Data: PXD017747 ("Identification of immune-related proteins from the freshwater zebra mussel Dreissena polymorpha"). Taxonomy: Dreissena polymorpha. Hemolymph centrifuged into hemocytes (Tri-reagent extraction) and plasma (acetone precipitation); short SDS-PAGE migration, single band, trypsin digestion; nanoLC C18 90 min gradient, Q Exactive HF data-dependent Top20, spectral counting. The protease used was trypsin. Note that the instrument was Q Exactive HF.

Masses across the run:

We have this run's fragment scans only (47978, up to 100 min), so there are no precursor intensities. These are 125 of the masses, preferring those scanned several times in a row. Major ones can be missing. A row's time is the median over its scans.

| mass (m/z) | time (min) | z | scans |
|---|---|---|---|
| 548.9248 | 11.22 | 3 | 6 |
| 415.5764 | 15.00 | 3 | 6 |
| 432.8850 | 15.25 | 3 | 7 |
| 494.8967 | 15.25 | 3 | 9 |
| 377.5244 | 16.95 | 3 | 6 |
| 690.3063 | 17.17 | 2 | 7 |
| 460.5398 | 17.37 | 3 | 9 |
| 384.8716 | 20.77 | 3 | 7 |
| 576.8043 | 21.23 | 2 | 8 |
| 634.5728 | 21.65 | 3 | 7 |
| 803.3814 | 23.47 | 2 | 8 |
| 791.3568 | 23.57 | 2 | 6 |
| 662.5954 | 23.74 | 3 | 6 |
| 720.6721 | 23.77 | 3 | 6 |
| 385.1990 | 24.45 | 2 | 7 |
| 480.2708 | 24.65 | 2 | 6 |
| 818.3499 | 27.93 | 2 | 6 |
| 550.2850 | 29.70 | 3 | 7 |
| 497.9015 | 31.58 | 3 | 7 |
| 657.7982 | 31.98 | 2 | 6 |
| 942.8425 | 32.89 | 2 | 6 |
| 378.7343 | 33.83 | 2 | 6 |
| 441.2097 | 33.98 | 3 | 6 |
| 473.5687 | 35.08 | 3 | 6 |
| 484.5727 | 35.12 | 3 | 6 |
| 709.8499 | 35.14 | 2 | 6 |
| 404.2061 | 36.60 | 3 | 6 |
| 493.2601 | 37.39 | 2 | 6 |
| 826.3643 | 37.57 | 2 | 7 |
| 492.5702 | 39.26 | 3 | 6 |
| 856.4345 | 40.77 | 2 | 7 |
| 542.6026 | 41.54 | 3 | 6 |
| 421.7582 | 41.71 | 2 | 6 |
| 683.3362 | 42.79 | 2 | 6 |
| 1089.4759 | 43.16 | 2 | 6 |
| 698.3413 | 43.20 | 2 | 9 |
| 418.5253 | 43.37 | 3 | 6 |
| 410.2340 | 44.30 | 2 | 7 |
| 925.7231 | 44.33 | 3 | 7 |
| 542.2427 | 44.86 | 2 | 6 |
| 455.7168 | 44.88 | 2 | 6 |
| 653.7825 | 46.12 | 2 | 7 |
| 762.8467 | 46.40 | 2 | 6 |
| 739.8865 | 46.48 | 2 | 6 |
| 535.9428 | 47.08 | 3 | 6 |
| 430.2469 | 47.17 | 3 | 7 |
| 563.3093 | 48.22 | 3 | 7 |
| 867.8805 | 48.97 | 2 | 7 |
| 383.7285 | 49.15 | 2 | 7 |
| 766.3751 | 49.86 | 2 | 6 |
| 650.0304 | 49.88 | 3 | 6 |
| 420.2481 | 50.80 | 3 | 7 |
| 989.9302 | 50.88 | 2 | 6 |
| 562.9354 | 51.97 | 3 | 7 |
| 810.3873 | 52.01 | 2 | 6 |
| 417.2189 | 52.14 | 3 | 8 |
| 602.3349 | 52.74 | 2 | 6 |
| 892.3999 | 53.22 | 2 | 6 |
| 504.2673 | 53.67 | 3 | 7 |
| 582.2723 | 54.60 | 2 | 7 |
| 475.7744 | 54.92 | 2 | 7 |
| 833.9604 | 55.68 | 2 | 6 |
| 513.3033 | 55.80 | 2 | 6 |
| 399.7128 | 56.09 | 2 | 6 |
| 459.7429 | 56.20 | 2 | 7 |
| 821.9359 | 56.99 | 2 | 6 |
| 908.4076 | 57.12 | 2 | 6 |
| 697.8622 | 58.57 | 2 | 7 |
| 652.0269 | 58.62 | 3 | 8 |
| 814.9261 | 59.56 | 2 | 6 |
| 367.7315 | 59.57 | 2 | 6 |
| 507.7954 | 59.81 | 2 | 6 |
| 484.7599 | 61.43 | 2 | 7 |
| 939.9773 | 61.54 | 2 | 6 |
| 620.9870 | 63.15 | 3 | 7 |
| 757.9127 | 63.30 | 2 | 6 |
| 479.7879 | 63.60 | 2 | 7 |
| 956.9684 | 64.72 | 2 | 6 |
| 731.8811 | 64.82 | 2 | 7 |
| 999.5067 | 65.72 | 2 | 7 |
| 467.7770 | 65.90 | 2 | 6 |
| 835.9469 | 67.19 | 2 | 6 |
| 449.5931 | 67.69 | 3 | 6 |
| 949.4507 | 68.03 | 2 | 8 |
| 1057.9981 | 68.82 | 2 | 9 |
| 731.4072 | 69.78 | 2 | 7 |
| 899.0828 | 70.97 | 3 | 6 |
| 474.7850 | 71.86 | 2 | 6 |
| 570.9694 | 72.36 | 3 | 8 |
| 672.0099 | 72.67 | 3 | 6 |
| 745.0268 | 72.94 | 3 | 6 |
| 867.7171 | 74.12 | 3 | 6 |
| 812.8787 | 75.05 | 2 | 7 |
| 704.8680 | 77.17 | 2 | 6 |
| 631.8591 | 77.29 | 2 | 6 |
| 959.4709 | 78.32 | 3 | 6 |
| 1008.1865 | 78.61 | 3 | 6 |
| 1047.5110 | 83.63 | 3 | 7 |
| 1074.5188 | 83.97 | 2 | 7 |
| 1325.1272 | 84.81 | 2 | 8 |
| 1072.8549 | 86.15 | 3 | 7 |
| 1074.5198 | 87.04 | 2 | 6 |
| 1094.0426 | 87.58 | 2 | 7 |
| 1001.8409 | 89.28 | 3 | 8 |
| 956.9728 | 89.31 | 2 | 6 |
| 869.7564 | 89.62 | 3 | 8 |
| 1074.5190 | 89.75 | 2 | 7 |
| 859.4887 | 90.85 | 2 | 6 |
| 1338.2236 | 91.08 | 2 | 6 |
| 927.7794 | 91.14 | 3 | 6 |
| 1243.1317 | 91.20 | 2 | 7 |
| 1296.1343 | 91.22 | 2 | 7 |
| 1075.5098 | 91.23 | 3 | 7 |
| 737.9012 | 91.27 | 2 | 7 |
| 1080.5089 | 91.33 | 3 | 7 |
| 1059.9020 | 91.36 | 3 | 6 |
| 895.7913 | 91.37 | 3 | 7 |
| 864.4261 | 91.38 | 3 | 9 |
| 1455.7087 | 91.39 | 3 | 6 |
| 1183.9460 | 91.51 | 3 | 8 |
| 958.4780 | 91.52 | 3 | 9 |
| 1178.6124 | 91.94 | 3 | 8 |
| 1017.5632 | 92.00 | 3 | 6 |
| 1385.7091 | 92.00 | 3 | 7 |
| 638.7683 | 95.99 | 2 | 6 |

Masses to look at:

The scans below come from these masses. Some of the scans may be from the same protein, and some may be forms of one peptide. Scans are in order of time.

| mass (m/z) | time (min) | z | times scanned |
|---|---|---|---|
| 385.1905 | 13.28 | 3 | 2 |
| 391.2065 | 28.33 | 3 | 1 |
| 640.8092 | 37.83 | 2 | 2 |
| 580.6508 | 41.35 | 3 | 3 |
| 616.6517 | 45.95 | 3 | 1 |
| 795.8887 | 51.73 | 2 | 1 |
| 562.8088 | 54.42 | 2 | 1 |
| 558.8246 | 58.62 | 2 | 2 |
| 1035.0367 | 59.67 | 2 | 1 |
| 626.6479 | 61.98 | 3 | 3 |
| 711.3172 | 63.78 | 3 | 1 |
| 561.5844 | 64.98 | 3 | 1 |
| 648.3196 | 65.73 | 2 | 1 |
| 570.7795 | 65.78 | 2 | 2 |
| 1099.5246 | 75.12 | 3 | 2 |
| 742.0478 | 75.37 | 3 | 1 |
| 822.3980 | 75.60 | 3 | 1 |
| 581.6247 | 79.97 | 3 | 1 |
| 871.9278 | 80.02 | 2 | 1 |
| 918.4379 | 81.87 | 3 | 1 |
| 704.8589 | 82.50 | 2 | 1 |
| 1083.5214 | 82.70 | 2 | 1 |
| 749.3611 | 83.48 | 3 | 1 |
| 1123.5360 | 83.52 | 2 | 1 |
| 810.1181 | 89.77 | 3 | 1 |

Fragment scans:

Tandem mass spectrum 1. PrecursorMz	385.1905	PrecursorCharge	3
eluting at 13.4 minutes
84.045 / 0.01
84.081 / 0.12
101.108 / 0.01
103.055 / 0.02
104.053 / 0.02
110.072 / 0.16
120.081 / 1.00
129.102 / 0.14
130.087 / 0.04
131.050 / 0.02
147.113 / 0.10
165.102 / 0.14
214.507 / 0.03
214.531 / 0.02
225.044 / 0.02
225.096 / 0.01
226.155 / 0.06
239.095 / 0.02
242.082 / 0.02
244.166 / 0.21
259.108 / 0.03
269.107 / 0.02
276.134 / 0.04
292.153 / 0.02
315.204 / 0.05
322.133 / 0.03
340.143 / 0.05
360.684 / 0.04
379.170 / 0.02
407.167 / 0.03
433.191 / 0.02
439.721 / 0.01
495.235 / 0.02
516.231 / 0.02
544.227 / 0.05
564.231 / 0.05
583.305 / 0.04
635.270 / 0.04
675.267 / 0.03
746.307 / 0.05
Fragment assignments:
120.08 immonium F
244.17 y2
110.07 immonium H
129.10 y1-H2O
84.08 immonium K-NH3
147.11 y1
226.16 y2-H2O
315.20 y3
340.14 int HMA
583.31 y5
130.09 y1-NH3
360.68 y6++
276.13 b2
259.11 b2-NH3
495.24 y9-NH3++
104.05 immonium M
269.11 int HM
292.15 y5++
433.19 int ASHH
439.72 y8++
101.11 immonium K
84.05 immonium Q-NH3
225.10 int SH
Peptide call: FQASHHMAPK - confident, 99%
From: Alpha-2-macroglobulin bait region domain-containing protein (DPMN_036569, A0A9D4MBR8)

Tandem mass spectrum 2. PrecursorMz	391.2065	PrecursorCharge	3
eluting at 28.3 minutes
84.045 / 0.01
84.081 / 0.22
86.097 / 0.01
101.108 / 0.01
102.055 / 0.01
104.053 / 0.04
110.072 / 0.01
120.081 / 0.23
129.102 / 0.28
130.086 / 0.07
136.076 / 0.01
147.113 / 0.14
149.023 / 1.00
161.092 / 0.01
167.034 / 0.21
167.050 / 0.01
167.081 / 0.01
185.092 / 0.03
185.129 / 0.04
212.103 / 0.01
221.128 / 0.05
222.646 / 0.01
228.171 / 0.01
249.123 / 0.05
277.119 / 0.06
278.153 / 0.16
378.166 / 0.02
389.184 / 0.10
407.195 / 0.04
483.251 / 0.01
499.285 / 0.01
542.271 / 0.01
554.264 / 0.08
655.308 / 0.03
Fragment assignments:
129.10 y1-H2O
120.08 immonium F
84.08 immonium K-NH3
278.15 y2
147.11 y1
389.18 y3-H2O
554.26 y4
130.09 y1-NH3
104.05 immonium M
407.20 y3
655.31 y5
378.17 int TFE
84.05 immonium E-H2O
102.06 immonium E
101.11 immonium K
499.29 b5-H2O
228.17 b2
Peptide call: VKTSTTFEMK - confident, 99%
From: Alpha-2-macroglobulin bait region domain-containing protein (DPMN_036569, A0A9D4MBR8)

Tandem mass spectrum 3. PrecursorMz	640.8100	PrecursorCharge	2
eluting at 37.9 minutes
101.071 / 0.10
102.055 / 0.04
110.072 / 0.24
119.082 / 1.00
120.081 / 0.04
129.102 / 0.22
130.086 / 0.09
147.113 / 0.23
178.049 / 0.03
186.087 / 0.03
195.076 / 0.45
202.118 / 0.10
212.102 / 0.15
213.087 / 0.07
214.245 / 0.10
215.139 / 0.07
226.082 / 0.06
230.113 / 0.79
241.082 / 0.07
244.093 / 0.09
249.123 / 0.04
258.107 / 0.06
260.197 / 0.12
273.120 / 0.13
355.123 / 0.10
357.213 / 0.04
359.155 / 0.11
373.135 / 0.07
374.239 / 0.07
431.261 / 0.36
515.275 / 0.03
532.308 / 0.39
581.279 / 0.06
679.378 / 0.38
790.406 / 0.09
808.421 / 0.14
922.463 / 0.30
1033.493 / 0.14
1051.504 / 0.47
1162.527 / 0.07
Fragment assignments:
230.11 b2
1051.50 y9
532.31 y5
679.38 y6
431.26 y4
922.46 y8
147.11 y1
129.10 y1-H2O
212.10 b2-H2O
1033.49 y9-H2O
808.42 y7
273.12 int TGN
260.20 y2
359.16 b3
101.07 immonium Q
355.12 int ENE-H2O
202.12 a2
130.09 y1-NH3
244.09 int EN
790.41 y7-H2O
374.24 y3
213.09 b2-NH3
1162.53 y10-NH3
373.14 int ENE
226.08 int EN-H2O
581.28 y10-H2O++
258.11 int QE
249.12 int FT
357.21 y3-NH3
120.08 immonium F
102.06 immonium E
Peptide call: TQENEFTGNIK - confident, 99%
From: Alpha-2-macroglobulin bait region domain-containing protein (DPMN_036569, A0A9D4MBR8)

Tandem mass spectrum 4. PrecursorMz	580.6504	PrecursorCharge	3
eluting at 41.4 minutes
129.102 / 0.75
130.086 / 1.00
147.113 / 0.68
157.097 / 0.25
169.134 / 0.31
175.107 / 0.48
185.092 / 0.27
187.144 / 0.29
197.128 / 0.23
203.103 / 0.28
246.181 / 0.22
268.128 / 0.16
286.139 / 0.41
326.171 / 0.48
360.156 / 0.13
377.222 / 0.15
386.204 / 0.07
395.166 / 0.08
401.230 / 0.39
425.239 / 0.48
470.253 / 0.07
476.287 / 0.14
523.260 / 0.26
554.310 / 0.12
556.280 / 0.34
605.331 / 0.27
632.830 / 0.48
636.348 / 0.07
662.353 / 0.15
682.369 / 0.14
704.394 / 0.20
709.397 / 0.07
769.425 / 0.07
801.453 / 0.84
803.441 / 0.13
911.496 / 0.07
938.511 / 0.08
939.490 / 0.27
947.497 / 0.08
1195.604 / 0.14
Fragment assignments:
130.09 y1-NH3
801.45 y7
129.10 y1-H2O
147.11 y1
326.17 int PVE
632.83 b12++
175.11 a2
425.24 int PVEV
286.14 b3-H2O
401.23 y7++
556.28 int PVEVM
169.13 int PV-CO
203.10 b2
185.09 b2-H2O
939.49 b9
605.33 y5
197.13 int PV
246.18 y2
704.39 y6
377.22 y3
662.35 y12++
682.37 b13++
1195.60 y11
476.29 y4
360.16 int EVM
395.17 int DAAH
938.51 y8
386.20 int KDAA
769.43 y14++
470.25 b9++
911.50 a9
Peptide call: TTTIKDAAHPVEVMVK - confident, 99%
From: Uncharacterized protein (DPMN_187043, A0A9D4I746)

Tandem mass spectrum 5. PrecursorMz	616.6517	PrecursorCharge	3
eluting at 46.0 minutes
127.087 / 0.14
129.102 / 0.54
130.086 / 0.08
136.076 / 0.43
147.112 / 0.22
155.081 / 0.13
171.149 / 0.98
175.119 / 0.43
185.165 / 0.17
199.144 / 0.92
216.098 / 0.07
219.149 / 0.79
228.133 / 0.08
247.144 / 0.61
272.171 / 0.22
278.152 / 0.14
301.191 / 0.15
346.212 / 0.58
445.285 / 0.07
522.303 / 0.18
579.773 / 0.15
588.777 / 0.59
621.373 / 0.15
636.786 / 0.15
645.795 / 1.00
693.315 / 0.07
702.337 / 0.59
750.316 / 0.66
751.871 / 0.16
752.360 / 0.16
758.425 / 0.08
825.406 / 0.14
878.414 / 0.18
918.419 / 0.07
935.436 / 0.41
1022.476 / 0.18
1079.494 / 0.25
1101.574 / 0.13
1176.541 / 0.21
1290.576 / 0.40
Fragment assignments:
645.80 y13++
171.15 a2
199.14 b2
219.15 int VF-CO
750.32 y6
247.14 int VF
588.78 y11++
702.34 y14++
346.21 b3
175.12 y1
935.44 y8
1290.58 y13
1079.49 y10
1176.54 y11
1022.48 y9
878.41 y7
751.87 y15++
636.79 y13-H2O++
579.77 y11-H2O++
825.41 y16++
127.09 int GP-CO
155.08 int GP
228.13 int IGG
445.29 b4
Peptide call: VVFVIGGPGSGKGTQC[Carbamidomethyl]ER - confident, 99%
From: adenylate kinase (DPMN_152544, A0A9D4FHM8)

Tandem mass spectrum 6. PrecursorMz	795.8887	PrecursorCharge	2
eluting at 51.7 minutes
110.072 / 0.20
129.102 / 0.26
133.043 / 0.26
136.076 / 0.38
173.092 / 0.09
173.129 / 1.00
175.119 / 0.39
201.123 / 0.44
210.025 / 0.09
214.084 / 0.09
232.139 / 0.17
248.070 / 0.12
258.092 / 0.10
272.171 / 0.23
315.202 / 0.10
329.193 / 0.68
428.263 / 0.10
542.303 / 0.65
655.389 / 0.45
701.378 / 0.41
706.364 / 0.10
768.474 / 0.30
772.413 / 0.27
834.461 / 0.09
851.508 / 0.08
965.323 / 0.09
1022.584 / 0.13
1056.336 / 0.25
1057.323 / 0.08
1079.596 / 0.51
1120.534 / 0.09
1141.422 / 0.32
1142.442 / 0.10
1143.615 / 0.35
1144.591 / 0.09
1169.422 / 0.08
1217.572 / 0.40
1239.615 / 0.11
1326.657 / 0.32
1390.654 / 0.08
Fragment assignments:
173.13 a2
329.19 y3
542.30 y5
1079.60 y11-CH4SO
655.39 y6
201.12 b2
175.12 y1
1326.66 y13-CH4SO
768.47 y7
133.04 immonium C(cam)
272.17 y2
248.07 int SC[Carbamidomethyl]
428.26 y4
1390.65 y13
851.51 y8-CH4SO
Peptide call: TVSC[Carbamidomethyl]GGNM[Oxidation]LLNVGPR - confident, 99%
From: alpha-L-fucosidase (DPMN_120771, A0A9D4GP93)

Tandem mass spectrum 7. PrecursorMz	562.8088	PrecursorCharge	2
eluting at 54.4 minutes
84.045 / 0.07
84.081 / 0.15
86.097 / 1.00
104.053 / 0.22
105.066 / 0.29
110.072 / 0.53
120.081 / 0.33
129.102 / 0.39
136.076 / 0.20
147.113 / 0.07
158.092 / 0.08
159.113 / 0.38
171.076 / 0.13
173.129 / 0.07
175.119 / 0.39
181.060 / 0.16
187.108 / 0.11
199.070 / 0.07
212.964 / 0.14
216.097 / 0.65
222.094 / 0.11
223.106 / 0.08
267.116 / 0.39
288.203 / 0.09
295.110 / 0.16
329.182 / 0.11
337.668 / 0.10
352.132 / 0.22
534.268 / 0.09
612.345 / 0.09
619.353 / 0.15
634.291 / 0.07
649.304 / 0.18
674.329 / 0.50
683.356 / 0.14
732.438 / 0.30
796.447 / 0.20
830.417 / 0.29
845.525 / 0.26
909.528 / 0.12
Fragment assignments:
86.10 immonium L/I
216.10 b2
175.12 y1
732.44 y6-CH4SO
845.53 y7-CH4SO
104.05 immonium M
796.45 y6
136.08 immonium Y
619.35 y5-CH4SO
683.36 y5
909.53 y7
329.18 b3
158.09 y1-NH3
199.07 b2-NH3
84.05 immonium Q-NH3
Peptide call: SQILVM[Oxidation]YVR - fairly confident, 95%
From: Alpha-2-macroglobulin bait region domain-containing protein (DPMN_036569, A0A9D4MBR8)

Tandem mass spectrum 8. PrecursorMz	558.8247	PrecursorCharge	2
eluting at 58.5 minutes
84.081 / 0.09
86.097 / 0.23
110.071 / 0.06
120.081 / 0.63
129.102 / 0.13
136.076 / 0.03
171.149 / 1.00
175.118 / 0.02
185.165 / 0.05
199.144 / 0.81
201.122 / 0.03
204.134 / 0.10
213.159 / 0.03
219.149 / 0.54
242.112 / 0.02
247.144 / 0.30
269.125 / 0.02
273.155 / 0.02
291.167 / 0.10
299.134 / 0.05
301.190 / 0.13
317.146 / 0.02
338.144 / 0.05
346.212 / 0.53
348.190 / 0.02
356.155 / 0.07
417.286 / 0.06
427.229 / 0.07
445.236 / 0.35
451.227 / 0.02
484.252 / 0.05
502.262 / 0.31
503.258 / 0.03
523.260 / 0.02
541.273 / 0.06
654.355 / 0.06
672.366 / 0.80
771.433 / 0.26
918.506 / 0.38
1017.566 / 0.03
Relative to scan 5, this peptide measures about 731.30 Da lighter. Recurring here: that scan's b2 and b3. Shifted by that mass: that scan's y8 to 204.13 (y2 here), y10 to 348.19 (y4 here), y11 to 445.24 (y5 here).
Fragment assignments:
171.15 a2
199.14 b2
672.37 y8
120.08 immonium F
219.15 int VF-CO
346.21 b3
918.51 y10
445.24 y5
502.26 y6
247.14 int VF
771.43 y9
86.10 immonium L/I
129.10 y1-H2O
204.13 y2
291.17 y3
84.08 immonium K-NH3
427.23 y5-H2O
541.27 y7-H2O
654.36 y8-H2O
484.25 y6-H2O
185.17 int VI-CO
299.13 int GPGS
1017.57 y11
213.16 int VI
242.11 int PGS
269.13 int GGPG
348.19 y4
273.16 y3-H2O
Peptide call: VVFVIGGPGSGK - confident, 99%
From: adenylate kinase (DPMN_152544, A0A9D4FHM8)

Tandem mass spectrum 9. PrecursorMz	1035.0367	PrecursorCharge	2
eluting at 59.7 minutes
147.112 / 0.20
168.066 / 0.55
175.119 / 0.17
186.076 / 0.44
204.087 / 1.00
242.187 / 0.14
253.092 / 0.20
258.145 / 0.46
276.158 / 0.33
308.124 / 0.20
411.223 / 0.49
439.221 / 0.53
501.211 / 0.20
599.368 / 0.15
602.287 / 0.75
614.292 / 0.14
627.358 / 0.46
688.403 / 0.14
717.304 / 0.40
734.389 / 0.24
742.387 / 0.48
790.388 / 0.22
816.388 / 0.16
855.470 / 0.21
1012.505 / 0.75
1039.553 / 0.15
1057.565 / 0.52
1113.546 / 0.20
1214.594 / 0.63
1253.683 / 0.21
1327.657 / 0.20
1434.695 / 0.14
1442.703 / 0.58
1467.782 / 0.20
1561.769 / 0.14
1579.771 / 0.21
Fragment assignments:
1012.51 y8
602.29 y4
1214.59 y10
1442.70 y12
439.22 y3
1057.57 b9
411.22 int PVVD
742.39 b6
627.36 b5
258.15 y2-H2O
717.30 y5
276.16 y2
734.39 b13++
790.39 y13++
855.47 b7
1253.68 b11
1579.77 y13
253.09 int HD
1113.55 y9
1327.66 y11
147.11 y1
1467.78 b13
501.21 int TFHD
816.39 y6
1039.55 b9-H2O
599.37 a5
242.19 b2
1561.77 y13-H2O
Peptide call: LKTFHDITTPVVDYYEK - confident, 99%
From: adenylate kinase (DPMN_152544, A0A9D4FHM8)

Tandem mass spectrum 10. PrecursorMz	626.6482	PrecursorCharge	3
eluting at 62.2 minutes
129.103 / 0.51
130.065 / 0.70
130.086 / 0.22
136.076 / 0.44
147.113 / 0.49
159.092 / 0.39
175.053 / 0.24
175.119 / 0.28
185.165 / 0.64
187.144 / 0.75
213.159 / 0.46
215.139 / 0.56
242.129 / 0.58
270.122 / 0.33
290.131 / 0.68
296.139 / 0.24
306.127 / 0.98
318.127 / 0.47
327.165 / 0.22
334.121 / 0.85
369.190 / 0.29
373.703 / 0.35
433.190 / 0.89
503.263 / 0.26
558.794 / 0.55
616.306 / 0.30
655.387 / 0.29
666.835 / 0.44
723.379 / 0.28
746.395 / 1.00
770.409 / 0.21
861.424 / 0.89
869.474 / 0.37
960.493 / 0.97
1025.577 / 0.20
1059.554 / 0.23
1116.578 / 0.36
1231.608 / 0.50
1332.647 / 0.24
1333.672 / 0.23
Fragment assignments:
746.40 y6
306.13 a2
960.49 y8
861.42 y7
433.19 b3
334.12 b2
187.14 int LT-CO
185.17 int VL-CO
215.14 int LT
558.79 y10++
129.10 y1-H2O
147.11 y1
213.16 int VL
159.09 immonium W
1116.58 y10
373.70 y6++
270.12 b2-CH4SO
369.19 b3-CH4SO
503.26 y4
1059.55 y9
130.09 y1-NH3
Peptide call: M[Oxidation]WVLTNGVVDSRPC[Carbamidomethyl]VK as its M+1 isotope - fairly confident, 90%
From: Alpha-2-macroglobulin (DPMN_107739, A0A9D4K7I7)

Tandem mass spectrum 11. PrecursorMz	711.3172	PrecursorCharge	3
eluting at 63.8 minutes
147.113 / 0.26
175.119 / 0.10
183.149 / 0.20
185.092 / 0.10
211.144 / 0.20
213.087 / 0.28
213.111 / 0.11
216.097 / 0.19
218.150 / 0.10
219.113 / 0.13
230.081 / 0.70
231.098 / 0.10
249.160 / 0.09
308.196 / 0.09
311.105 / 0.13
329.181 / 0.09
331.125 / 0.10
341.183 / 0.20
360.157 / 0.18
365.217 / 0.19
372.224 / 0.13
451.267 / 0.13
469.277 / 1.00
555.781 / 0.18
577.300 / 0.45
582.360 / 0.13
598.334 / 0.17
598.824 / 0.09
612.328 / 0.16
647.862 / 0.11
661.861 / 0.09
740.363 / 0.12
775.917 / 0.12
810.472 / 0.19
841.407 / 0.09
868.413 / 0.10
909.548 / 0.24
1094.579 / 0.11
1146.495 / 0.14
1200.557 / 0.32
Fragment assignments:
577.30 y5
1200.56 y10
147.11 y1
341.18 int KPD
365.22 y3
360.16 int PDF
311.11 b2
740.36 y6
218.15 y2
331.13 int TDN
841.41 y7
Peptide call: YM[Oxidation]TDNYKPDFTYPDFAK - confident, 99%
From: alpha-L-fucosidase (DPMN_005268, A0A9D4MPY1)

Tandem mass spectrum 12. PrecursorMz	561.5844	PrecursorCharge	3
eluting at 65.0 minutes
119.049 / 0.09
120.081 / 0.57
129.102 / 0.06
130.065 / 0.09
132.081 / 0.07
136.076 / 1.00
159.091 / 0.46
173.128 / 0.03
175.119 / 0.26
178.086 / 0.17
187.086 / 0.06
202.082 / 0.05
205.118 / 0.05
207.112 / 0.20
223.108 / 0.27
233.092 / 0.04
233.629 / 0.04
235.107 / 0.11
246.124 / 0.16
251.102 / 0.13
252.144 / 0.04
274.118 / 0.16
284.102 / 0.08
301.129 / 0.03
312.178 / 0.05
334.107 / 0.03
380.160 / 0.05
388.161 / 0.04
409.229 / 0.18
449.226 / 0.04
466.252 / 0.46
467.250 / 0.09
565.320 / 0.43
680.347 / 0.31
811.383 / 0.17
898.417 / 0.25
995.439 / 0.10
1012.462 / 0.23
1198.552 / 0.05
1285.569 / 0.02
Fragment assignments:
136.08 immonium Y
120.08 immonium F
466.25 y4
159.09 immonium W
565.32 y5
680.35 y6
223.11 a2
175.12 y1
898.42 y8
1012.46 y9
207.11 int SF-CO
409.23 y3
811.38 y7
246.12 int SW-CO
274.12 int SW
251.10 b2
235.11 int SF
995.44 y9-NH3
202.08 int NS
380.16 b3-H2O
1198.55 y10
205.12 y3++
312.18 y2
233.63 y4++
233.09 b2-H2O
388.16 int SWN
449.23 y4-NH3
301.13 int WN
334.11 int SMD
1285.57 y11
Peptide call: YSFSWNSMDVGPHR - confident, 99%
From: alpha-L-fucosidase (DPMN_005268, A0A9D4MPY1)

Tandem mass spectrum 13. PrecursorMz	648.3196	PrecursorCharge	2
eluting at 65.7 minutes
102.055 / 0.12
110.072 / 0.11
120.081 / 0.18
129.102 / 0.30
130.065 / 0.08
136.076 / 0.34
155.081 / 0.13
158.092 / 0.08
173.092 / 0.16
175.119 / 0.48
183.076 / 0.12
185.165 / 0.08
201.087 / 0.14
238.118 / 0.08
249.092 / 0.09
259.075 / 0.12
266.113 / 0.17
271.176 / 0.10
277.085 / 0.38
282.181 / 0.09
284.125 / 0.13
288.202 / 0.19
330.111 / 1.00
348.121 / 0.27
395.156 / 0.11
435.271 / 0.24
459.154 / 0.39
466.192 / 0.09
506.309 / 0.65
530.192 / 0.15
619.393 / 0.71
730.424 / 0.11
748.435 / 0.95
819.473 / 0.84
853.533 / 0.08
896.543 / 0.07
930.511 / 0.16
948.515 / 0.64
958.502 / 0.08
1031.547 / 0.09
Fragment assignments: no ion series assigned
Peptide call: unidentified

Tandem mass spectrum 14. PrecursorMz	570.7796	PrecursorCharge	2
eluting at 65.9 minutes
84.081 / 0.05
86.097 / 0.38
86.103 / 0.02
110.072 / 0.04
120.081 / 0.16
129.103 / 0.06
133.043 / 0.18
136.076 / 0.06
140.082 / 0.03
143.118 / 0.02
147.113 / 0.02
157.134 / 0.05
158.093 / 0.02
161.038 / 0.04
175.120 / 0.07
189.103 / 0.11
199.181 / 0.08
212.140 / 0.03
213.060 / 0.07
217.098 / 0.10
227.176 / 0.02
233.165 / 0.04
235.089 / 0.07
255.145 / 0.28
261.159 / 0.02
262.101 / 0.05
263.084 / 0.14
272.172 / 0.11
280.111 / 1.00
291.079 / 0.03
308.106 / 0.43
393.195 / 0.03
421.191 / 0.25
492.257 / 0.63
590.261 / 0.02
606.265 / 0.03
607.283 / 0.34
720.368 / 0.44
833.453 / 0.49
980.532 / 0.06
Fragment assignments:
280.11 a2
492.26 y4
833.45 y7
720.37 y6
308.11 b2
86.10 immonium L/I
607.28 y5
255.15 y2-NH3
421.19 b3
133.04 a1
120.08 immonium F
272.17 y2
199.18 int LI-CO
175.12 y1
136.08 immonium Y
233.17 int FL-CO
393.20 a3
227.18 int LI
158.09 y1-NH3
590.26 y5-NH3
261.16 int FL
Peptide call: C[Carbamidomethyl]FLIDGYPR - confident, 99%
From: adenylate kinase (DPMN_152544, A0A9D4FHM8)

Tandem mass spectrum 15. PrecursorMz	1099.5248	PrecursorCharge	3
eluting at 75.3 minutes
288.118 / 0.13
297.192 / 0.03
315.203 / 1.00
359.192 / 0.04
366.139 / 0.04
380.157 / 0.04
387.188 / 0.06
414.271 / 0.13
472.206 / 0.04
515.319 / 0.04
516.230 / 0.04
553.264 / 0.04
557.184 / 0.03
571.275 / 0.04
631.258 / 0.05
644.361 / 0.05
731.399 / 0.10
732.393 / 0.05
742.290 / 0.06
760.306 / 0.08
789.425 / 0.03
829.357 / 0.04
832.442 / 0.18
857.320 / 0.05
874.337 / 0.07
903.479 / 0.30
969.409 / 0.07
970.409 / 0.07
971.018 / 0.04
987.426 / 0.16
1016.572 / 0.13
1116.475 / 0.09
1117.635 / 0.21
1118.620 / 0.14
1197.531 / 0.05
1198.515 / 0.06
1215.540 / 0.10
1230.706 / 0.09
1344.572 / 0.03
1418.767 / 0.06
Fragment assignments: no ion series assigned
Peptide call: no confident match

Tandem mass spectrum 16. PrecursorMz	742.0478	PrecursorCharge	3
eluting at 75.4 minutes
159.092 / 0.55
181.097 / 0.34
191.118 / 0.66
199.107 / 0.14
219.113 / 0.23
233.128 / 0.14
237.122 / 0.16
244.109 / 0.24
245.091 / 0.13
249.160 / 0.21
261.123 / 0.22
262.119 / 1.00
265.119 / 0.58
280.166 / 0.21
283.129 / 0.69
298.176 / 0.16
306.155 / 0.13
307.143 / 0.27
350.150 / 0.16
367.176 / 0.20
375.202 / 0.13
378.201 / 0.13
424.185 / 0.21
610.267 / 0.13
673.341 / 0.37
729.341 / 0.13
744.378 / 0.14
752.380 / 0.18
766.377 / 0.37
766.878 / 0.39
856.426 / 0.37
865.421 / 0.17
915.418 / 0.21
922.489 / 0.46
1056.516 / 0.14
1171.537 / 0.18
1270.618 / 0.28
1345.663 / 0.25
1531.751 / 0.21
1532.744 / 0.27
Fragment assignments:
262.12 b2
283.13 y2
265.12 y2-H2O
159.09 immonium W
922.49 b8
766.88 b12++ isotope
766.38 b12++
856.43 b14-H2O++
673.34 b11++
181.10 int PT-H2O
1532.74 b12 isotope
1345.66 b11
244.11 b2-H2O
261.12 int PY
280.17 int PTV-H2O
1531.75 b12
424.19 int PYY
865.42 b14++
298.18 int PTV
350.15 int YW
233.13 int PY-CO
199.11 int PT
378.20 y3-H2O
375.20 b3
610.27 int PYYW
245.09 b2-NH3
306.16 int PAH
Peptide call: FNINKPAHPYYWPTVIYT - fairly confident, 90%
From: alpha-L-fucosidase (DPMN_120771, A0A9D4GP93)

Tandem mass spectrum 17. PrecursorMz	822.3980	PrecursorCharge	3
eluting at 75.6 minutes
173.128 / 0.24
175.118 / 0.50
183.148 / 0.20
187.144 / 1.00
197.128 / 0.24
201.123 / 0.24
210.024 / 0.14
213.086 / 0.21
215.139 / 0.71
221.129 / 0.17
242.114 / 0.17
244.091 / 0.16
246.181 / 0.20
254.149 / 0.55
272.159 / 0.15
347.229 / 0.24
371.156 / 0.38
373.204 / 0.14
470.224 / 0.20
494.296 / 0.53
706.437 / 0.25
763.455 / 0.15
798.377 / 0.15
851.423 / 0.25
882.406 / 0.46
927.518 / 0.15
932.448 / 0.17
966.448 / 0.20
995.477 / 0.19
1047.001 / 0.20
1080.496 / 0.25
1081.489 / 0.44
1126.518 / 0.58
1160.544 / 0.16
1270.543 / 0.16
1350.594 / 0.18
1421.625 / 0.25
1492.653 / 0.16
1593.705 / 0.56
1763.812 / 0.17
Fragment assignments: no ion series assigned
Peptide call: unknown

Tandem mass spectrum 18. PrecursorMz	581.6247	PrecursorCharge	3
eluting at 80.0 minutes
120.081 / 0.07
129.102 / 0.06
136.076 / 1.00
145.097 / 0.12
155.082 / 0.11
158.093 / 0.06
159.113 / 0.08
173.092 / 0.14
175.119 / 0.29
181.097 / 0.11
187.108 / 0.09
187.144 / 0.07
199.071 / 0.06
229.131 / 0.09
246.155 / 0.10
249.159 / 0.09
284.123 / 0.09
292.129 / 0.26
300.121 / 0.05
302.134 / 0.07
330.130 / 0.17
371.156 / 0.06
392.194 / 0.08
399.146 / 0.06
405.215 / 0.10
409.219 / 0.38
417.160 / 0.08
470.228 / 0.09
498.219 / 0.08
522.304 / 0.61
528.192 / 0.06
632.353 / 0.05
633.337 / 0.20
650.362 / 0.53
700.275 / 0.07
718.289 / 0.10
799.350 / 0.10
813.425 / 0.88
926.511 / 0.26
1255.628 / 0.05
Fragment assignments:
136.08 immonium Y
813.43 y6
522.30 y4
650.36 y5
409.22 y3
175.12 y1
926.51 y7
292.13 int YQ
633.34 y5-NH3
330.13 int VDD
173.09 b2
145.10 a2
155.08 b2-H2O
799.35 b8-H2O
246.16 y2
718.29 b7
405.22 int IYQ
470.23 b5-H2O
284.12 b3-H2O
187.11 int SV
229.13 y2-NH3
392.19 y3-NH3
159.11 int SV-CO
417.16 int SVDD
302.13 b3
700.28 b7-H2O
158.09 y1-NH3
371.16 b4-H2O
1255.63 y10
Peptide call: ATESVDDVIYQIYAR - confident, 99%
From: Alpha-2-macroglobulin bait region domain-containing protein (DPMN_036569, A0A9D4MBR8)

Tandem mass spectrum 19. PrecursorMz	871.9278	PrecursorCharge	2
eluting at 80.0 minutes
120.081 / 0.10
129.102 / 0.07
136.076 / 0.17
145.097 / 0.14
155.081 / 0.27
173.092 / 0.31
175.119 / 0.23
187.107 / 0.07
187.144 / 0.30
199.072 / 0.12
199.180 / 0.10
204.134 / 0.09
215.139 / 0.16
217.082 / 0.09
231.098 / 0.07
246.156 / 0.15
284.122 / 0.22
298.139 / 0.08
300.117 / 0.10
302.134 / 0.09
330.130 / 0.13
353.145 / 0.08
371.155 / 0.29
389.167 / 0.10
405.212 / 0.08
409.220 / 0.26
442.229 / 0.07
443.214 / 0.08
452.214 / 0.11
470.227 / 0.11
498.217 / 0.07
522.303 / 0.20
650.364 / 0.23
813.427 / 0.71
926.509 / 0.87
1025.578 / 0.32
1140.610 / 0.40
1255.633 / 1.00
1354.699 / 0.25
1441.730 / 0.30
Same neutral mass as scan 18, in a different charge state and at about the same time. Shared peaks include scan 18's y1, y2, y3, y4, y5, y6, y7 and y10.
Fragment assignments:
1255.63 y10
926.51 y7
813.43 y6
1140.61 y9
1025.58 y8
173.09 b2
1441.73 y12
371.16 b4-H2O
155.08 b2-H2O
409.22 y3
1354.70 y11
175.12 y1
650.36 y5
284.12 b3-H2O
522.30 y4
136.08 immonium Y
246.16 y2
145.10 a2
330.13 int VDD
199.07 int ES-H2O
470.23 b5-H2O
389.17 b4
217.08 int ES
302.13 b3
443.21 int DDVI
405.21 int IYQ
187.11 int SV
231.10 int TE
Peptide call: ATESVDDVIYQIYAR - fairly confident, 90%
From: Alpha-2-macroglobulin bait region domain-containing protein (DPMN_036569, A0A9D4MBR8)

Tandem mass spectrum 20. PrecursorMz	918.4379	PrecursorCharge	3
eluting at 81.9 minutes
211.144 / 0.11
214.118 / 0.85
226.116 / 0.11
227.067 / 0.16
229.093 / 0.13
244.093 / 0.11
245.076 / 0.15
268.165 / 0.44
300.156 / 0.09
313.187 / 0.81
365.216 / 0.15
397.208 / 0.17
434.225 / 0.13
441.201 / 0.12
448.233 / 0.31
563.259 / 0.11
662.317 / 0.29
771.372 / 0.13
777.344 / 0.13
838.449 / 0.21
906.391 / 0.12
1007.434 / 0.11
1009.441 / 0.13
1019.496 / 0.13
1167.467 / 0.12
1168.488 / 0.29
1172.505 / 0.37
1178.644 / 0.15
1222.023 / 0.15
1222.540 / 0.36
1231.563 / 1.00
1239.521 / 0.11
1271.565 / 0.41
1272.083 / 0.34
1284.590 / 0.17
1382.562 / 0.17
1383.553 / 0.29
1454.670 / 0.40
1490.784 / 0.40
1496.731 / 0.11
Fragment assignments:
1231.56 y10
268.17 b3
1271.57 y21++
397.21 int PGLE
365.22 y3
771.37 y6
1019.50 y8
211.14 b2
300.16 int GLE
Peptide call: LPGLEAFMQENYKPDFTYQDFAK as its M+1 isotope - fairly confident, 85%
From: alpha-L-fucosidase (DPMN_120771, A0A9D4GP93)

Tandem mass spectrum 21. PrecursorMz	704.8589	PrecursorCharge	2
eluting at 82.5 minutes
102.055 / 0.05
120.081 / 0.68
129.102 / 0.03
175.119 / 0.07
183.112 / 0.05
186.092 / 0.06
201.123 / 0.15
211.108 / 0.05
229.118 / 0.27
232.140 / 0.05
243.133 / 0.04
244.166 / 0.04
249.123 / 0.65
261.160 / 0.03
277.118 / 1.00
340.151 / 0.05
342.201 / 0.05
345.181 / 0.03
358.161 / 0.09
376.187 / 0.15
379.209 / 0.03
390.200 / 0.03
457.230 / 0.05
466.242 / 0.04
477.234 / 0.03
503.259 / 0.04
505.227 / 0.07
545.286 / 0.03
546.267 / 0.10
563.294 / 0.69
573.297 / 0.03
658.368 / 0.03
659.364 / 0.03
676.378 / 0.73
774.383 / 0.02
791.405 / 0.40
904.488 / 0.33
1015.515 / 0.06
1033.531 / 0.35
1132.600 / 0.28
Fragment assignments:
277.12 b2
676.38 y6
563.29 y5
120.08 immonium F
249.12 a2
791.41 y7
1033.53 y9
904.49 y8
1132.60 y10
229.12 int EV
201.12 int EV-CO
376.19 b3
546.27 y5-NH3
358.16 int EVE
505.23 b4
175.12 y1
1015.52 y9-H2O
102.06 immonium E
340.15 int EVE-H2O
457.23 int VELD
232.14 y2
342.20 int VEL
211.11 int EV-H2O
466.24 y4
243.13 int EL
379.21 y3
545.29 y5-H2O
477.23 a4
658.37 y6-H2O
774.38 y7-NH3
Peptide call: FEVELDLPSFGR - leaning, 75%; or FEVEIDLPSFGR - doubtful, 25%
From: Alpha-2-macroglobulin bait region domain-containing protein (DPMN_036569, A0A9D4MBR8)

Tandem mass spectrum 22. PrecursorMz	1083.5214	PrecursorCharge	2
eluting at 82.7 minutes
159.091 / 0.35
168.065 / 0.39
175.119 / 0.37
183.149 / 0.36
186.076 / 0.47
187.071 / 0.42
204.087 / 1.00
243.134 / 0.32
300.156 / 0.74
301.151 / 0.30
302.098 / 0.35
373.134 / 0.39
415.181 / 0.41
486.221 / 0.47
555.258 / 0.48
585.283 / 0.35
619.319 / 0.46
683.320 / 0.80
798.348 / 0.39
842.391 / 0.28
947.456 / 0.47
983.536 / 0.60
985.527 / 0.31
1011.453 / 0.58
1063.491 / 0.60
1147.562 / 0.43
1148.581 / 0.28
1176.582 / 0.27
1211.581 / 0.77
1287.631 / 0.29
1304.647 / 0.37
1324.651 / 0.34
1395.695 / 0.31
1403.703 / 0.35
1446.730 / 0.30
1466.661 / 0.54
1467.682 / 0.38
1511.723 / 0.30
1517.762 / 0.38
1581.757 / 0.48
Fragment assignments:
683.32 y6
1211.58 y11
300.16 int GEL
1011.45 y9
555.26 y4
1581.76 y15
486.22 b5
947.46 y9-CH4SO
619.32 y6-CH4SO
187.07 b2
415.18 int DGEL
798.35 y7
373.13 b4
1517.76 y15-CH4SO
302.10 int DGE
585.28 b6
1324.65 y12
1395.70 y13
1446.73 y14-CH4SO
842.39 b9
Peptide call: ADGELVADALSINVDGAFM[Oxidation]NK - confident, 99%
From: Alpha-2-macroglobulin bait region domain-containing protein (DPMN_036569, A0A9D4MBR8)

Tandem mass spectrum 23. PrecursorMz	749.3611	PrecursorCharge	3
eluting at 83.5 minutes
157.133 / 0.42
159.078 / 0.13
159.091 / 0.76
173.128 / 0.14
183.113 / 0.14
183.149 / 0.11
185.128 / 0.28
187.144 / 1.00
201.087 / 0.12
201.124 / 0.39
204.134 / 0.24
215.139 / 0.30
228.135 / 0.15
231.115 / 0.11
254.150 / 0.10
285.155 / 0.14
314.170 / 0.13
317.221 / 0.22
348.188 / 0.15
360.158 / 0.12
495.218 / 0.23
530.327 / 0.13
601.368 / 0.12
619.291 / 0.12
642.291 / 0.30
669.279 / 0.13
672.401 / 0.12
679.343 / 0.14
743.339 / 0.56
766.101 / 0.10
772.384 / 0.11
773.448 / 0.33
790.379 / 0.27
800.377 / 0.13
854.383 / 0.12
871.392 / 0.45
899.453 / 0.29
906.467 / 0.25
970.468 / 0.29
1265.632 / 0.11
Fragment assignments:
743.34 y6
871.39 y7
201.12 b2
642.29 y5
899.45 b10
970.47 y8
906.47 y8-CH4SO
495.22 y4
348.19 y3
679.34 y6-CH4SO
173.13 a2
183.11 b2-H2O
800.38 b9
772.38 a9
254.15 b3-H2O
Peptide call: ISAEGGVDAVFTEVQTFM[Oxidation]NSK - fairly confident, 90%
From: adenylate kinase (DPMN_152544, A0A9D4FHM8)

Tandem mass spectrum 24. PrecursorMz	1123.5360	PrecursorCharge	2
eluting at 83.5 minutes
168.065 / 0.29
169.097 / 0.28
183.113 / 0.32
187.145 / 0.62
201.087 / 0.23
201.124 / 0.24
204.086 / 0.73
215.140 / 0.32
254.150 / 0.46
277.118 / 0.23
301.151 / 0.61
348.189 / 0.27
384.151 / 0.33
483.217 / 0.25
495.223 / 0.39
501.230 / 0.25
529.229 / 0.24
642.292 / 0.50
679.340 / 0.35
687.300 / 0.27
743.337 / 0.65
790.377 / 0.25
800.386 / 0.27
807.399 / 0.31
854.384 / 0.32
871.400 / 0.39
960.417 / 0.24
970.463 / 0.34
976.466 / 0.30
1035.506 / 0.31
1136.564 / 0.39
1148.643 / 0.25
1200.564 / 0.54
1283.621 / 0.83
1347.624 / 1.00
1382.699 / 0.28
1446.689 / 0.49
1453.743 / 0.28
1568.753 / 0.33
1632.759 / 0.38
The same neutral mass as scan 23, at another charge and at about the same time. Shared peaks include that scan's b2, b9, y3, y4, y5, y6, y7 and y8.
Fragment assignments:
1347.62 y11
1283.62 y11-CH4SO
743.34 y6
1200.56 y10
642.29 y5
1446.69 y12
254.15 b3-H2O
871.40 y7
1136.56 y10-CH4SO
495.22 y4
1632.76 y14
679.34 y6-CH4SO
970.46 y8
1568.75 y14-CH4SO
183.11 b2-H2O
854.38 y7-NH3
1035.51 y9-CH4SO
807.40 y7-CH4SO
1382.70 y12-CH4SO
800.39 b9
348.19 y3
201.12 b2
201.09 int AE
Peptide call: ISAEGGVDAVFTEVQTFM[Oxidation]NSK - confident, 99%
From: adenylate kinase (DPMN_152544, A0A9D4FHM8)

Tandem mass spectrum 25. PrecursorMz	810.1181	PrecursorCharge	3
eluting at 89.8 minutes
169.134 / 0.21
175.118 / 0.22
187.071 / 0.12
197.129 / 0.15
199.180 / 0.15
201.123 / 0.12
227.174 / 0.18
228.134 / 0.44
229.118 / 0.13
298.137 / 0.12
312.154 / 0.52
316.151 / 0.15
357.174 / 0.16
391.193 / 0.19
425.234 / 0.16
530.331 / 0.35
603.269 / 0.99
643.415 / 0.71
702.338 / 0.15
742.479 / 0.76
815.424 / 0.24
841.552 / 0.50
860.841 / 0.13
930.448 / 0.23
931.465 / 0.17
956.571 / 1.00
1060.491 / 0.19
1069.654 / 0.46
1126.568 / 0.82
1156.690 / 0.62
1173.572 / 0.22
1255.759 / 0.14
Fragment assignments:
956.57 y8
742.48 y6
643.42 y5
1156.69 y10
841.55 y7
1069.65 y9
228.13 b2
530.33 y4
175.12 y1
1173.57 b10
1060.49 b9
227.17 int LI
931.47 b8
357.17 b3
199.18 int LI-CO
316.15 int SLD
1255.76 y11
229.12 int LD
201.12 int SL
298.14 int SLD-H2O
187.07 int GE
Peptide call: LNEIM[Oxidation]EKGELVSLDVVLELIR - confident, 99%
From: adenylate kinase (DPMN_152544, A0A9D4FHM8)

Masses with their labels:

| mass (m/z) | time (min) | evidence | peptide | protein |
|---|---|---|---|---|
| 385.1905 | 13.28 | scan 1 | FQASHHMAPK | Alpha-2-macroglobulin bait region domain-containing protein (A0A9D4MBR8) |
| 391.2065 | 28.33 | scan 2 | VKTSTTFEMK | Alpha-2-macroglobulin bait region domain-containing protein (A0A9D4MBR8) |
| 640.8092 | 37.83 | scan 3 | TQENEFTGNIK | Alpha-2-macroglobulin bait region domain-containing protein (A0A9D4MBR8) |
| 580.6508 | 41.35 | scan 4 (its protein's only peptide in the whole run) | TTTIKDAAHPVEVMVK | Uncharacterized protein (A0A9D4I746) (rests on one peptide) |
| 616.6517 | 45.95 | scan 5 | VVFVIGGPGSGKGTQC[Carbamidomethyl]ER | adenylate kinase (A0A9D4FHM8) |
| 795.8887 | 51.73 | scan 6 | TVSC[Carbamidomethyl]GGNM[Oxidation]LLNVGPR | alpha-L-fucosidase (A0A9D4GP93) |
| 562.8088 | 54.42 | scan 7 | SQILVM[Oxidation]YVR | Alpha-2-macroglobulin bait region domain-containing protein (A0A9D4MBR8) |
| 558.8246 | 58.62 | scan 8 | VVFVIGGPGSGK | adenylate kinase (A0A9D4FHM8) |
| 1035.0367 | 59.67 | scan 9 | LKTFHDITTPVVDYYEK | adenylate kinase (A0A9D4FHM8) |
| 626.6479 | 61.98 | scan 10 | M[Oxidation]WVLTNGVVDSRPC[Carbamidomethyl]VK as its M+1 isotope | Alpha-2-macroglobulin (A0A9D4K7I7) |
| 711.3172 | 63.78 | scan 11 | YM[Oxidation]TDNYKPDFTYPDFAK | alpha-L-fucosidase (A0A9D4MPY1) |
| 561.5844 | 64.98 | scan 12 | YSFSWNSMDVGPHR | alpha-L-fucosidase (A0A9D4MPY1) |
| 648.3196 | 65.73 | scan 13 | not assigned | - |
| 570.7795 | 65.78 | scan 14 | C[Carbamidomethyl]FLIDGYPR | adenylate kinase (A0A9D4FHM8) |
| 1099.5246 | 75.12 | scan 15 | not assigned | - |
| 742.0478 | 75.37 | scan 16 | FNINKPAHPYYWPTVIYT | alpha-L-fucosidase (A0A9D4GP93) |
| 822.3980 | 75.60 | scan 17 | not assigned | - |
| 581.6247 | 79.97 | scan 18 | ATESVDDVIYQIYAR | Alpha-2-macroglobulin bait region domain-containing protein (A0A9D4MBR8) |
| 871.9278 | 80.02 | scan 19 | ATESVDDVIYQIYAR | Alpha-2-macroglobulin bait region domain-containing protein (A0A9D4MBR8) |
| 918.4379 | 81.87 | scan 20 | LPGLEAFMQENYKPDFTYQDFAK as its M+1 isotope | alpha-L-fucosidase (A0A9D4GP93) |
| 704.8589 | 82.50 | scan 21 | FEVELDLPSFGR (I or L uncertain) | Alpha-2-macroglobulin bait region domain-containing protein (A0A9D4MBR8) |
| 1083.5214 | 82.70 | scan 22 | ADGELVADALSINVDGAFM[Oxidation]NK | Alpha-2-macroglobulin bait region domain-containing protein (A0A9D4MBR8) |
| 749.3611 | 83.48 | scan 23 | ISAEGGVDAVFTEVQTFM[Oxidation]NSK | adenylate kinase (A0A9D4FHM8) |
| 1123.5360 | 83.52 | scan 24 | ISAEGGVDAVFTEVQTFM[Oxidation]NSK | adenylate kinase (A0A9D4FHM8) |
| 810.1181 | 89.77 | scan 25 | LNEIM[Oxidation]EKGELVSLDVVLELIR | adenylate kinase (A0A9D4FHM8) |

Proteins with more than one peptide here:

- Scans 1, 2, 3, 7, 18, 19, 21 and 22: 7 peptides of Alpha-2-macroglobulin bait region domain-containing protein (DPMN_036569, A0A9D4MBR8). These scans cover residues 228-250, 282-291, 503-517 and 537-576 of its 619 residues.
- Scans 5, 8, 9, 14, 23, 24 and 25: 6 peptides of adenylate kinase (DPMN_152544, A0A9D4FHM8). These scans cover residues 25-42, 165-181, 268-288, 300-308 and 384-404 of its 406 residues.
- Scans 6, 16 and 20: 3 peptides of alpha-L-fucosidase (DPMN_120771, A0A9D4GP93). These scans cover residues 76-98, 319-333 and 475-492 of its 492 residues.
- Scans 11 and 12: 2 peptides of alpha-L-fucosidase (DPMN_005268, A0A9D4MPY1). These scans cover residues 64-80 and 121-134 of its 302 residues.